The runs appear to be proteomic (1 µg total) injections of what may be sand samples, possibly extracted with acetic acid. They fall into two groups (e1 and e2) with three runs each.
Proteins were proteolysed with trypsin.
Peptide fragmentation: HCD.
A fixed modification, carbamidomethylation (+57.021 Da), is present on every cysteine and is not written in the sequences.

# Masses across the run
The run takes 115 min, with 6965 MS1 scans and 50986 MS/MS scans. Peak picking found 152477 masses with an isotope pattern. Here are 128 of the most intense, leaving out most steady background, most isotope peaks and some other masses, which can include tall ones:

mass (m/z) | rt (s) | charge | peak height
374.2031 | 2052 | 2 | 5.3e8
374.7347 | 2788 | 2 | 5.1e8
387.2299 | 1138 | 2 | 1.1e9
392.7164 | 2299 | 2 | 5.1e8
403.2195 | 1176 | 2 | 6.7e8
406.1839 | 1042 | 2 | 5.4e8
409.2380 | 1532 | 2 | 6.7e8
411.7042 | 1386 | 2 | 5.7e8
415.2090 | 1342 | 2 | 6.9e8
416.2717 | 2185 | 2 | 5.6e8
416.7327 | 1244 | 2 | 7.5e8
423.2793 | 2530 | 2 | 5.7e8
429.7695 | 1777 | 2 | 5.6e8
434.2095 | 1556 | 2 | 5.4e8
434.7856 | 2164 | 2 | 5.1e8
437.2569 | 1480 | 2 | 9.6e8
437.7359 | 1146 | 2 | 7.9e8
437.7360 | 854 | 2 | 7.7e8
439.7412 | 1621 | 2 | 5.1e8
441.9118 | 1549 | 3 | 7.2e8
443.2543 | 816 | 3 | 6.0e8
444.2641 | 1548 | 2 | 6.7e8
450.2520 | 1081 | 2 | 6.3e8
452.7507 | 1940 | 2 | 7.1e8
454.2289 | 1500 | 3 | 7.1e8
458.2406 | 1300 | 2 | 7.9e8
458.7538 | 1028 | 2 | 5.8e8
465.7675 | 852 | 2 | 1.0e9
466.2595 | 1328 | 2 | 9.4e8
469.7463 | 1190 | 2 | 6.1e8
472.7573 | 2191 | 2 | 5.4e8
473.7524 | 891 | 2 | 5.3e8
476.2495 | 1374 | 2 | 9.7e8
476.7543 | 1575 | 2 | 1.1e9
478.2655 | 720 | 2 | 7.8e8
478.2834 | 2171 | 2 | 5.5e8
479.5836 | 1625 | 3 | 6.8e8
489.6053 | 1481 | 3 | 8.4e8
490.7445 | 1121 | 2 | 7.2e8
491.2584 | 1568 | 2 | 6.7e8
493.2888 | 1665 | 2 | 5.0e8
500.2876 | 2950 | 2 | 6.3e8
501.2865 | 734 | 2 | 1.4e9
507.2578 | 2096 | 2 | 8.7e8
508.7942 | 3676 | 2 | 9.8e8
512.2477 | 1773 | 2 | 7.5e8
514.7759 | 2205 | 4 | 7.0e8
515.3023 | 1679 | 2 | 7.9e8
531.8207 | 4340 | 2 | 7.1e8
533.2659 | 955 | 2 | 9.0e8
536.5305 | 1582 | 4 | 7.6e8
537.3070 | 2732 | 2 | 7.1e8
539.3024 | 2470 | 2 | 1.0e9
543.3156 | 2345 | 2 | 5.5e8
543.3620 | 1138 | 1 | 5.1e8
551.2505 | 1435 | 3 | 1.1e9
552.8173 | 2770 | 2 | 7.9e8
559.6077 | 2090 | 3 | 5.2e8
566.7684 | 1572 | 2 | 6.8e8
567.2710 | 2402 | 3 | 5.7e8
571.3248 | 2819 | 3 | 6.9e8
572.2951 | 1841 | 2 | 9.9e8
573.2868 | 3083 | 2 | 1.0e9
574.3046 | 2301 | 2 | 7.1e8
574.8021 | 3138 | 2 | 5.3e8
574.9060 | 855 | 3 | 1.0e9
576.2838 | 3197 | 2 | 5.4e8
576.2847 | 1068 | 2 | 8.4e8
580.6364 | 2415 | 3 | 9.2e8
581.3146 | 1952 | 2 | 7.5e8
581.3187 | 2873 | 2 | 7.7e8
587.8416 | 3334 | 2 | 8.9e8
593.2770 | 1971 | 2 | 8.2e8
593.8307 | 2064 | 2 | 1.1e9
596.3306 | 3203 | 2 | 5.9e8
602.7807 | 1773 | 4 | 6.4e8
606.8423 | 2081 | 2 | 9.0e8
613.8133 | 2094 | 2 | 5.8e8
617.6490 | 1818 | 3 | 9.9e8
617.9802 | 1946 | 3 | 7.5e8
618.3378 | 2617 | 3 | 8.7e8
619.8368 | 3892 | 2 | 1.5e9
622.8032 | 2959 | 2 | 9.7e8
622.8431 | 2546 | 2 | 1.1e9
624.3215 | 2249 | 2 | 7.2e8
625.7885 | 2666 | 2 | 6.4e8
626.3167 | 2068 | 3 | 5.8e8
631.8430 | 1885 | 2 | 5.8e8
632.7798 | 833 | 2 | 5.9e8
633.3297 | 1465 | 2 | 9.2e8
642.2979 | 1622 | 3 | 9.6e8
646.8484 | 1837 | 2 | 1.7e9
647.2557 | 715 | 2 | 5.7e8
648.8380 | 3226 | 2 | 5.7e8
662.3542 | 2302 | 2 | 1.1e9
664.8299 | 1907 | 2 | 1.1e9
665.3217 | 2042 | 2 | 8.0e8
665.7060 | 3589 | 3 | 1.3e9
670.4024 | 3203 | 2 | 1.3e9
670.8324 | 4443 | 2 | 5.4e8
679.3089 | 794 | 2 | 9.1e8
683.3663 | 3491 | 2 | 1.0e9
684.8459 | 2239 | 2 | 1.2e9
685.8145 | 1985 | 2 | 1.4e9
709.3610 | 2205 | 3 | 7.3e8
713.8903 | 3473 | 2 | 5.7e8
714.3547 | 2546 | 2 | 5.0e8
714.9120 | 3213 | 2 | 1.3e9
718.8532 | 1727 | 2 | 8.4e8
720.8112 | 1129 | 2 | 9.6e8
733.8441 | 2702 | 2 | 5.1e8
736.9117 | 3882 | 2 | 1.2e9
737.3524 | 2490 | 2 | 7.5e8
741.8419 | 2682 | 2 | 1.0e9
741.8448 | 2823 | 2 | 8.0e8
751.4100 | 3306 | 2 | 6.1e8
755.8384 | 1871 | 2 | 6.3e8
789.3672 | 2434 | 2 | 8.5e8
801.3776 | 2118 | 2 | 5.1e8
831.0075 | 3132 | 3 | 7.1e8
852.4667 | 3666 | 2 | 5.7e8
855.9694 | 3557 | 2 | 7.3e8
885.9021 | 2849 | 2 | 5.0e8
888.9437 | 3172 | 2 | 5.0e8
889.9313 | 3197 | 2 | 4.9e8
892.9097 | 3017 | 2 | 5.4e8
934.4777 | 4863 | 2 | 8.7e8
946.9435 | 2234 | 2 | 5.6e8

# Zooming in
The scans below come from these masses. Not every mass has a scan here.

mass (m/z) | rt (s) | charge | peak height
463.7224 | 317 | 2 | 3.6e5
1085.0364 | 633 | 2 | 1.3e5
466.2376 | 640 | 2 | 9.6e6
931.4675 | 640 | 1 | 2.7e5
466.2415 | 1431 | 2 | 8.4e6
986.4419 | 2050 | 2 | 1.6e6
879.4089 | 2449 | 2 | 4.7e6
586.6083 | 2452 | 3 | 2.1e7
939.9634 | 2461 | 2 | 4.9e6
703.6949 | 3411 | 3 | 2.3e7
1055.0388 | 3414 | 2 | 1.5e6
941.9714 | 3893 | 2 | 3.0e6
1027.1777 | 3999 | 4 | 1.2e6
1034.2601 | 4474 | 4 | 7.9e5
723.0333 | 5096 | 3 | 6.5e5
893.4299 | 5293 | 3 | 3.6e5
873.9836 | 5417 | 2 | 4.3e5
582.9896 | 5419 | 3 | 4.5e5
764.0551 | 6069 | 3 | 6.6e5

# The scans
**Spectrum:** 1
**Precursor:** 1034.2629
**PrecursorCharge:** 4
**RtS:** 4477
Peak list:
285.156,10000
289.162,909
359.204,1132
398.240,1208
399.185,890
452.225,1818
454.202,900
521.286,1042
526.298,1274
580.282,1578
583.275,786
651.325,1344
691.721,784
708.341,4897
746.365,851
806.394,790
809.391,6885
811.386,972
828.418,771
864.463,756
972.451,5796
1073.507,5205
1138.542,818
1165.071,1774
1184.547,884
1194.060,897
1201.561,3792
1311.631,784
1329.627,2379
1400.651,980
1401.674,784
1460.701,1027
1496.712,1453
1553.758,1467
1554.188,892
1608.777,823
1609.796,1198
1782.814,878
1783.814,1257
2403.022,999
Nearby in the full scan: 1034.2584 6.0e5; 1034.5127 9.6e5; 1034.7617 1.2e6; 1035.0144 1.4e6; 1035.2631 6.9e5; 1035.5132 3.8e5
Identified fragments:
mz,ion
285.156,b3
289.162,y2
398.240,b4
452.225,y3
526.298,b6
580.282,y4
651.325,y5
708.341,y6
809.391,y7
972.451,y8
1073.507,y9
1201.561,y10
1329.627,y11
1400.651,y12
1460.701,y27++
1782.814,y17
1783.814,y17 M+1
Sequence: NAVLGASTSTQLASIMNSLHNLQGGGPNAQQTYTGAQYNR
Confidence: 0.90

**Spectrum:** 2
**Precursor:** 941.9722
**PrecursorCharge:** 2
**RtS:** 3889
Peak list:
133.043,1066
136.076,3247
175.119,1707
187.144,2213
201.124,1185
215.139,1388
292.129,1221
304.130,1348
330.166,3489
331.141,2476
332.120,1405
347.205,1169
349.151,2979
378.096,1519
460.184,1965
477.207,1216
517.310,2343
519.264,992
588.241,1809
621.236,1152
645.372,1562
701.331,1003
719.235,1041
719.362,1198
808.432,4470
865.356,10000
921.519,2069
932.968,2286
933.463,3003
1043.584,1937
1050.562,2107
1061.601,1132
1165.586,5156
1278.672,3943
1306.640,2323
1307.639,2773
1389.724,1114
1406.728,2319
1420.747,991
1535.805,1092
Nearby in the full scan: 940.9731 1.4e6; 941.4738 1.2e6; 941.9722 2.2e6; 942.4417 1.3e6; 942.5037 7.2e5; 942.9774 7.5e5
Identified fragments:
mz,ion
136.076,Y immonium
175.119,y1
187.144,internal LT-CO
215.139,internal LT
292.129,internal YQ
331.141,b3-H2O
347.205,y3
349.151,b3
460.184,b4-NH3
477.207,b4
517.310,y5
588.241,b5-NH3
645.372,y6
701.331,b6-NH3
808.432,y7
921.519,y8
932.968,p-H2O++
933.463,p-NH3++
1050.562,y9
1165.586,y10
1278.672,y11
1406.728,y12
Sequence: QGYQQLDEIYQGLTAR
Confidence: 0.99

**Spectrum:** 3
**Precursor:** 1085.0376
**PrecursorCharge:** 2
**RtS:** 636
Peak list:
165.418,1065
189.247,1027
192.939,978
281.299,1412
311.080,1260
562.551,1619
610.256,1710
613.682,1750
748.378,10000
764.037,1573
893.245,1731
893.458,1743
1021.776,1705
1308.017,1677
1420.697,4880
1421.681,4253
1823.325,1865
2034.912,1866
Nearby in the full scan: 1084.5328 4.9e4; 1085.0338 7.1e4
Identified fragments: -
Sequence: unknown

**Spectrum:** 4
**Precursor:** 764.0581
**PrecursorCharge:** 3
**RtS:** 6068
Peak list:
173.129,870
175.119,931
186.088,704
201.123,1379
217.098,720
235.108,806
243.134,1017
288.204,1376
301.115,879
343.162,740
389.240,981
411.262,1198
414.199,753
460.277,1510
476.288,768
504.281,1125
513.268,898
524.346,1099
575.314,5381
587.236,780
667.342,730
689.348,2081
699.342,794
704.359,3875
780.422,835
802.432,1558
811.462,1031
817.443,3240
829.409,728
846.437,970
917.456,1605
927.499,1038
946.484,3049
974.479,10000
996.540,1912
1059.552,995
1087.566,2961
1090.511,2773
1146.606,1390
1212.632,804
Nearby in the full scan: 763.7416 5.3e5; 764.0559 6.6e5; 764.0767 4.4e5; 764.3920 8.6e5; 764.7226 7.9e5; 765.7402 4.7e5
Identified fragments:
mz,ion
217.098,b2-H2O
235.108,b2
243.134,internal IE
301.115,internal NDA
343.162,internal ENV
389.240,y3
414.199,internal GIEN
460.277,y4
476.288,a5
504.281,b5
689.348,y6
802.432,y7
846.437,b8
917.456,y8
974.479,y9
1087.566,y10
1090.511,b10
Sequence: FSVGIENVEDIIGDLNDALEK
Confidence: 0.99
Another precursor seems to contribute: IPTVISAEGQFSLELEGTELR, 3+, precursor 763.74. Ions: y1 175.119, y2 288.204, b4 411.262, b5 524.346, y5 575.314, y6 704.359, b8 811.462, y7 817.443, y8 946.484, b10 996.540, y10 1146.606

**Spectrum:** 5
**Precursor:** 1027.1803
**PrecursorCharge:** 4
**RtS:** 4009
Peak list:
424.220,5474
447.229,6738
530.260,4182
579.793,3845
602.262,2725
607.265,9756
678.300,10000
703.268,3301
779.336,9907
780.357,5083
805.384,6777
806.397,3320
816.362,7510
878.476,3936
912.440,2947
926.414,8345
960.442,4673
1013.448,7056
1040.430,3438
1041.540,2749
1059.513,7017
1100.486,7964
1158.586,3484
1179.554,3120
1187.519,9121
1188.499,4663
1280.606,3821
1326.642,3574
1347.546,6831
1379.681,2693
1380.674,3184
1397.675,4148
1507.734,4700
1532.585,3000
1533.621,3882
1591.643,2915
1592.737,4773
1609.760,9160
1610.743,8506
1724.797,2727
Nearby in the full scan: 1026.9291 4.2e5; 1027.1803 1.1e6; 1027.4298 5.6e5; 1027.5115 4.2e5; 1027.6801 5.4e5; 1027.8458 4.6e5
Identified fragments:
mz,ion
424.220,internal PTPQ
447.229,y4
607.265,y5
678.300,y6
703.268,b7
779.336,y7
816.362,b8
926.414,y8
1013.448,y9
1100.486,y10
1187.519,y11
1347.546,y12
Sequence: DVAECAGLPTPQPTCEEDGYFSFGQCSSSFTACTNGR via the M+2 peak
Confidence: 0.85

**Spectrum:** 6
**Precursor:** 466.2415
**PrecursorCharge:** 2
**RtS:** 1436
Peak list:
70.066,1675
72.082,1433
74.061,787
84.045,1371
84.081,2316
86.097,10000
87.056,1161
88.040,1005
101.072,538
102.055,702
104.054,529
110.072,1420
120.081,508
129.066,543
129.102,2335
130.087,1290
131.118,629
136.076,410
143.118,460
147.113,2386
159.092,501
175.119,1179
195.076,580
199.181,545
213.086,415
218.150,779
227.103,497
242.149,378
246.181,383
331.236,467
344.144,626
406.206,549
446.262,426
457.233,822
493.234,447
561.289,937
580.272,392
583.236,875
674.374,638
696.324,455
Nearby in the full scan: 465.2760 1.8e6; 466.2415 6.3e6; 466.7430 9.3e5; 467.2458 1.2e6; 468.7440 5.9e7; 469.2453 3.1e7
Identified fragments:
mz,ion
84.045,E-H2O immonium
84.081,K-NH3 immonium
86.097,L/I immonium
88.040,D immonium
101.072,a1
102.055,E immonium
129.102,y1-H2O
130.087,y1-NH3
147.113,y1
218.150,y2
331.236,y3
344.144,internal LDD
446.262,y4
457.233,p-H2O++
561.289,y5
583.236,b5-H2O
674.374,y6
696.324,b6-H2O
Sequence: QELDDLAK
Confidence: 0.99

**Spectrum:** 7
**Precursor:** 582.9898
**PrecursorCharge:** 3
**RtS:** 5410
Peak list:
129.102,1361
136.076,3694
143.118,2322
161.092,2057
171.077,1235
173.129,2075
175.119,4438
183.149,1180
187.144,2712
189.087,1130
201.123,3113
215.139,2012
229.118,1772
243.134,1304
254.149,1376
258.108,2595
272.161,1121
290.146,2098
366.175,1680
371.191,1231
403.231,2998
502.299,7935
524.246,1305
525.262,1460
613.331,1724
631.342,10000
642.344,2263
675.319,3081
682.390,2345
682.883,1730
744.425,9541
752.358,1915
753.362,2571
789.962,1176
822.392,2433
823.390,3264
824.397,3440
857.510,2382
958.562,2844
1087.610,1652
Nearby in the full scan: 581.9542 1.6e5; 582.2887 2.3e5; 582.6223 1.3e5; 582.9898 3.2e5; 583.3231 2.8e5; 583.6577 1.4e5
Identified fragments:
mz,ion
161.092,a2
171.077,b2-H2O
173.129,internal SL-CO
175.119,y1
187.144,internal TL-CO
189.087,b2
201.123,internal SL
215.139,internal TL
243.134,internal LE
254.149,internal SLA-H2O
258.108,b3-H2O
272.161,internal SLA
290.146,y2
371.191,b4-H2O
403.231,y3
502.299,y4
613.331,y5-H2O
631.342,y5
642.344,b7-H2O
744.425,y6
857.510,y7
958.562,y8
1087.610,y9
Sequence: STSLATVETLLEVLDR
Confidence: 0.99
Another precursor seems to contribute: DLHASLDAVFGGNWNK, 3+, precursor 581.96. Ions: b2 229.118, b3 366.175, b5 524.246, y6 675.319, b7 752.358, y7 822.392, b8 823.390

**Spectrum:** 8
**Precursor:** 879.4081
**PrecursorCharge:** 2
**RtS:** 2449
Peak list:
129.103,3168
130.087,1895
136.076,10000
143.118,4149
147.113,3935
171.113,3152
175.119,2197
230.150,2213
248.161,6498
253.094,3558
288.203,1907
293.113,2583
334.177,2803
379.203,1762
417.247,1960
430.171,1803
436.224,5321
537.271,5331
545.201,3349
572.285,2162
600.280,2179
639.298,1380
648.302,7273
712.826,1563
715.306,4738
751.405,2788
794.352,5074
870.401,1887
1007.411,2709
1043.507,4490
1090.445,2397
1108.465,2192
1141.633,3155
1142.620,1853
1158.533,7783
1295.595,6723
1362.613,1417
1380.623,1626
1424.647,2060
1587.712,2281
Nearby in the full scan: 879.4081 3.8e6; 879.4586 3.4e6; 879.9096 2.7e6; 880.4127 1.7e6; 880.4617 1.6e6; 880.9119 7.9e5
Identified fragments:
mz,ion
129.103,y1-H2O
130.087,y1-NH3
136.076,Y immonium
143.118,a2
147.113,y1
171.113,b2
230.150,y2-H2O
248.161,y2
253.094,internal HD
293.113,internal YE
334.177,b3
379.203,y3
430.171,internal YEH
436.224,y4
537.271,y5
545.201,internal YEHD
572.285,a5
600.280,b5
639.298,y11-H2O++
648.302,y11++
712.826,y12++
715.306,b6
751.405,y7
794.352,y13++
870.401,p-H2O++
1007.411,b8
1043.507,y9
1090.445,b9-H2O
1108.465,b9
1158.533,y10
1295.595,y11
1424.647,y12
1587.712,y13
Sequence: AVYEHDYETLTGMTK
Confidence: 0.99

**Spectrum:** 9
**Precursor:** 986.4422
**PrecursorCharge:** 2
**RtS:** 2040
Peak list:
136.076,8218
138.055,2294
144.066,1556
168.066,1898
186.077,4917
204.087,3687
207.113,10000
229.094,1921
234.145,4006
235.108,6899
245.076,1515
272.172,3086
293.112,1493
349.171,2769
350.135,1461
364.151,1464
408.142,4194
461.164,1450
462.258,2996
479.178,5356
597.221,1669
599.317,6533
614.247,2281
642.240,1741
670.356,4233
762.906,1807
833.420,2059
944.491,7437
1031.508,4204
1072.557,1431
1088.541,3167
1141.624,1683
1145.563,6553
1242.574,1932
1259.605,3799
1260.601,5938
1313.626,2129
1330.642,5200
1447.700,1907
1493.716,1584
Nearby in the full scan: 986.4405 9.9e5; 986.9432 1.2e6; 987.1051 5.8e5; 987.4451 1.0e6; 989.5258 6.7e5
Identified fragments:
mz,ion
136.076,Y immonium
207.113,a2
229.094,internal NGG
234.145,y2
235.108,b2
245.076,internal ED
293.112,internal YE
349.171,y3
350.135,internal DYA
364.151,b3
408.142,internal YED
461.164,b4-H2O
462.258,y4
479.178,b4
599.317,y5
614.247,a5
642.240,b5
670.356,y6
833.420,y7
1088.541,y10
1145.563,y11
1242.574,y12-NH3
1259.605,y12
1313.626,y13-NH3
1330.642,y13
1493.716,y14
Sequence: AYEDYANGGPTYAHLDSK
Confidence: 0.99

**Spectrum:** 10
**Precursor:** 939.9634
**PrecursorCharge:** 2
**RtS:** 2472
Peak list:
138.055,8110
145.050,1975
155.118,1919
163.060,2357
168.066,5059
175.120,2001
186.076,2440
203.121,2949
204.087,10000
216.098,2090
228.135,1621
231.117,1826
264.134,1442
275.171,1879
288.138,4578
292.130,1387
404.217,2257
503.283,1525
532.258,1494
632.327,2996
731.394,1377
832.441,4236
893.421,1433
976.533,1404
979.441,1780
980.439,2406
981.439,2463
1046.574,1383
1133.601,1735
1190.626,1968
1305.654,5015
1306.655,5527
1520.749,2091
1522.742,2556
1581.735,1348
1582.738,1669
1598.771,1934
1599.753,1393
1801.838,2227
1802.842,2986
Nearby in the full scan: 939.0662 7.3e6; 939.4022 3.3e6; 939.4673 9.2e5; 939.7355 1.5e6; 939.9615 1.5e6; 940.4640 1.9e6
Identified fragments:
mz,ion
203.121,a2
216.098,internal GAS
231.117,b2
275.171,y3
288.138,b3
404.217,y4
503.283,y5
632.327,y6
731.394,y7
832.441,y8
1046.574,y10
1133.601,y11
1190.626,y12
1305.654,y13
1306.655,y13 M+1
1520.749,y15
Sequence: VMGASQN[+0.9840]GSTITVEVEGAK
Confidence: 0.99

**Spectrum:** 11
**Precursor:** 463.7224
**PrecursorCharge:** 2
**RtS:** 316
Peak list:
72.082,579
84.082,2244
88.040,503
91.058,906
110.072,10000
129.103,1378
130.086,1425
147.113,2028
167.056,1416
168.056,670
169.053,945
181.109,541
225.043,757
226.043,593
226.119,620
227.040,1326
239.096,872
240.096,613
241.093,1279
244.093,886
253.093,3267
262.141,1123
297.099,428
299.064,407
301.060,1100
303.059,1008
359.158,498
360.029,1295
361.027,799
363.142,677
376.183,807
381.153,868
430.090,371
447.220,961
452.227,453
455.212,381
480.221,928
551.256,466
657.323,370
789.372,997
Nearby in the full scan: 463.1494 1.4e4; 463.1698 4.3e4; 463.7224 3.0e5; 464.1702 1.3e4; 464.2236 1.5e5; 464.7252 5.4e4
Identified fragments:
mz,ion
72.082,V immonium
84.082,K-NH3 immonium
88.040,D immonium
110.072,H immonium
129.103,y1-H2O
130.086,y1-NH3
147.113,y1
244.093,internal DQ
253.093,b2
262.141,y2
359.158,y3-NH3
363.142,b3-H2O
376.183,y3
381.153,b3
447.220,y4
452.227,a4
455.212,p-NH3++
480.221,b4
551.256,b5
657.323,y6-NH3
789.372,y7
Sequence: HDQVANDK
Confidence: 0.99

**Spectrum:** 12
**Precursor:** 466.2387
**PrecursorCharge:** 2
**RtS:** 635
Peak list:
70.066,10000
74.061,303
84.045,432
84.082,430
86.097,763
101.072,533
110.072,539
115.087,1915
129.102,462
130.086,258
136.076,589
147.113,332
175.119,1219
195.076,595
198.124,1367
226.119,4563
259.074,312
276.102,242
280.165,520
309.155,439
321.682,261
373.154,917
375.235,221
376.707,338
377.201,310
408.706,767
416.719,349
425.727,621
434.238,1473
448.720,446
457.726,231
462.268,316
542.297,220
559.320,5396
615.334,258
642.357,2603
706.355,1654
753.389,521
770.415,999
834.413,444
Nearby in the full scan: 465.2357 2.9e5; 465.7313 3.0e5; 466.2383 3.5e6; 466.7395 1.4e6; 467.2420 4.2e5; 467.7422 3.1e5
Identified fragments:
mz,ion
70.066,P immonium
84.045,Q-NH3 immonium
86.097,L/I immonium
101.072,Q immonium
175.119,y1
198.124,a2
226.119,b2
276.102,internal QM[+15.9949]
280.165,y5++
309.155,b3-CH4SO
373.154,b3
375.235,y3
408.706,y7-H2O++
434.238,p-CH4SO++
457.726,p-NH3++
462.268,y4
542.297,y5-NH3
559.320,y5
642.357,y6-CH4SO
706.355,y6
770.415,y7-CH4SO
834.413,y7
Sequence: PQM[+15.9949]PSSLR
Confidence: 0.99

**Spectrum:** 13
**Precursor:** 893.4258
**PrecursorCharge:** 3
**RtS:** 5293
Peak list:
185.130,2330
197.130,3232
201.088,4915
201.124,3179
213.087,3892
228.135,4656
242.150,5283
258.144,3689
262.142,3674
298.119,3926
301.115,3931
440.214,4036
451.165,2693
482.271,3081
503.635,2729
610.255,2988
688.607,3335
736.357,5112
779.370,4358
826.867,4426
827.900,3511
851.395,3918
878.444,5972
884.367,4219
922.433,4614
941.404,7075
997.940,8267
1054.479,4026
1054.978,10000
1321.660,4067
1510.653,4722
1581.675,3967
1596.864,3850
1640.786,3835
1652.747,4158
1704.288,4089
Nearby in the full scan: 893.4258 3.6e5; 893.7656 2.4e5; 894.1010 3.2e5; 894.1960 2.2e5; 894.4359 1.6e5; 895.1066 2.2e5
Identified fragments:
mz,ion
185.130,internal LA
201.088,internal AE
201.124,internal SI
228.135,internal LN
242.150,b3
262.142,y2
301.115,internal NDA
440.214,b5-H2O
610.255,y9++
736.357,y6
826.867,y14++
884.367,y15++
922.433,y7
941.404,y16++
997.940,y17++
1054.479,y18++
1054.978,y18++ M+1
1510.653,y12
1581.675,y13
1652.747,y14
Sequence: GLAESILLNDAASGFCHWTMELDK
Confidence: 0.99

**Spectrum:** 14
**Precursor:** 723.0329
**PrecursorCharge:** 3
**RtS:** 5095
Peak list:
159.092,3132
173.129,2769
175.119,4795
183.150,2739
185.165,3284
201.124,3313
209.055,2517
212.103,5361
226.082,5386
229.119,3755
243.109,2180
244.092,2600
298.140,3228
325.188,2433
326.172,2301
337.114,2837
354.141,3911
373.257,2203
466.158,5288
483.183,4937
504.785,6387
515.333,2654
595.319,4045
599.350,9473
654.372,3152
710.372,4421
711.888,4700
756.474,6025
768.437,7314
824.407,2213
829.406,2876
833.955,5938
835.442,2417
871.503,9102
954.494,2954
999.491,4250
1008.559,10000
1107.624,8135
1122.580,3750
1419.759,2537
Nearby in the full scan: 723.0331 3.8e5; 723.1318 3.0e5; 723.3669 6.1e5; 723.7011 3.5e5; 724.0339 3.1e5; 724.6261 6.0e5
Identified fragments:
mz,ion
173.129,internal SI-CO
175.119,y1
201.124,internal SI
226.082,b2-H2O
229.119,internal LD
243.109,internal NQ
244.092,b2
354.141,b3-H2O
483.183,b4-H2O
504.785,y9++
515.333,y5
654.372,y12++
711.888,y13++
756.474,y7
768.437,y14++
833.955,y15++
871.503,y8
1008.559,y9
1107.624,y10
Sequence: ENQEMLDSIVHDLQAVGIR
Confidence: 0.99

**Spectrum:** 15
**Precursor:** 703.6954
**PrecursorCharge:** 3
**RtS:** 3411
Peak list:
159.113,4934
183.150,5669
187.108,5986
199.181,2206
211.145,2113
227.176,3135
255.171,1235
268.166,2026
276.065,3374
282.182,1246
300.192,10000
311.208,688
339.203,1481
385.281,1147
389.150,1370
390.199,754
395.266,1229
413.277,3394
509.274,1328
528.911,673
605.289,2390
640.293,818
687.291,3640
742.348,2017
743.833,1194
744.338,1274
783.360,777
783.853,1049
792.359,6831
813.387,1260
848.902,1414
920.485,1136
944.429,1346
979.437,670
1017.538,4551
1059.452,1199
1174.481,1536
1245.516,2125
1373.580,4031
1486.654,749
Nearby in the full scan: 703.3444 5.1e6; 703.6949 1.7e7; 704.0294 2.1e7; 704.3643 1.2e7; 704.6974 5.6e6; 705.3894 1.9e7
Identified fragments:
mz,ion
159.113,a2
183.150,internal LP-CO
187.108,b2
199.181,internal LL-CO
211.145,internal LP
227.176,internal LL
268.166,internal PIG
282.182,b3-H2O
300.192,b3
339.203,internal PIGA
385.281,a4
390.199,y3
395.266,b4-H2O
413.277,b4
605.289,y5
687.291,y13++
742.348,y6
743.833,y14++
744.338,y14++ M+1
783.360,y15-H2O++
783.853,y15-NH3++
792.359,y15++
813.387,y7
848.902,y16++
944.429,y8
1059.452,y9
1174.481,y10
1245.516,y11
1373.580,y13
1486.654,y14
Sequence: SVLLLPIGAADDMAHSQNEK
Confidence: 0.99

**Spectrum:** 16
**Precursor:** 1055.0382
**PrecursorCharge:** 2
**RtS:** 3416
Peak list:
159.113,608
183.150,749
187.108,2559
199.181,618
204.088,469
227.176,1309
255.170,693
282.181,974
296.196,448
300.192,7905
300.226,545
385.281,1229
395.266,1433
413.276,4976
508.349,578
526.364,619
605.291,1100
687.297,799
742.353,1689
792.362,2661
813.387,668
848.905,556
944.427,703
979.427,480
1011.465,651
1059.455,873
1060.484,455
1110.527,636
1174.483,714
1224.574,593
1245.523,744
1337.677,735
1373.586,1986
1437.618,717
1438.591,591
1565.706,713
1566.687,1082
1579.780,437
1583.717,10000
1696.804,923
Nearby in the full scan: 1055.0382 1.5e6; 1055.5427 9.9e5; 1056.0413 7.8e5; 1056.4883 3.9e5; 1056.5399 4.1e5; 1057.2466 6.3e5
Same neutral mass as scan 15, in a different charge state and at about the same time. The peaks in common include scan 15's y8, y9, y10, y11, y13, y13++, y15++ and y16++.
Identified fragments:
mz,ion
159.113,a2
187.108,b2
199.181,internal LL-CO
227.176,internal LL
282.181,b3-H2O
300.192,b3
385.281,a4
395.266,b4-H2O
413.276,b4
508.349,b5-H2O
526.364,b5
605.291,y5
687.297,y13++
742.353,y6
792.362,y15++
813.387,y7
848.905,y16++
944.427,y8
1059.455,y9
1174.483,y10
1245.523,y11
1373.586,y13
1565.706,y15-H2O
1566.687,y15-NH3
1583.717,y15
1696.804,y16
Sequence: SVLLLPIGAADDMAHSQNEK
Confidence: 0.99
Another precursor seems to contribute: GQCDAELINVCNENSLFK, 2+, precursor 1055.98. Ions: y8 1011.465, y9 1110.527, y10 1224.574, y13 1579.780

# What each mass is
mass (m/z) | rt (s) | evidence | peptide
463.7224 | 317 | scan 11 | HDQVANDK
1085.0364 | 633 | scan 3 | unassigned
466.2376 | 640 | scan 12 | PQM[+15.9949]PSSLR
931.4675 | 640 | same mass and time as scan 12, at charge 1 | PQM[+15.9949]PSSLR
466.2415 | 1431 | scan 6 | QELDDLAK
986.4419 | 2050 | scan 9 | AYEDYANGGPTYAHLDSK
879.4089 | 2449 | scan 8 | AVYEHDYETLTGMTK
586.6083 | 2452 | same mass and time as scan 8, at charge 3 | AVYEHDYETLTGMTK
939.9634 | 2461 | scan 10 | VMGASQN[+0.9840]GSTITVEVEGAK
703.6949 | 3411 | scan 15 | SVLLLPIGAADDMAHSQNEK
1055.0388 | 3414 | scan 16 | SVLLLPIGAADDMAHSQNEK
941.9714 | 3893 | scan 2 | QGYQQLDEIYQGLTAR
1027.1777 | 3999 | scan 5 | DVAECAGLPTPQPTCEEDGYFSFGQCSSSFTACTNGR via the M+2 peak
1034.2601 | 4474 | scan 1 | NAVLGASTSTQLASIMNSLHNLQGGGPNAQQTYTGAQYNR
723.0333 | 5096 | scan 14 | ENQEMLDSIVHDLQAVGIR
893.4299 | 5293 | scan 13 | GLAESILLNDAASGFCHWTMELDK
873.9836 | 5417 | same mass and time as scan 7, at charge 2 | STSLATVETLLEVLDR
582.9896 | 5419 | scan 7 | STSLATVETLLEVLDR
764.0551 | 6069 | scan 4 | FSVGIENVEDIIGDLNDALEK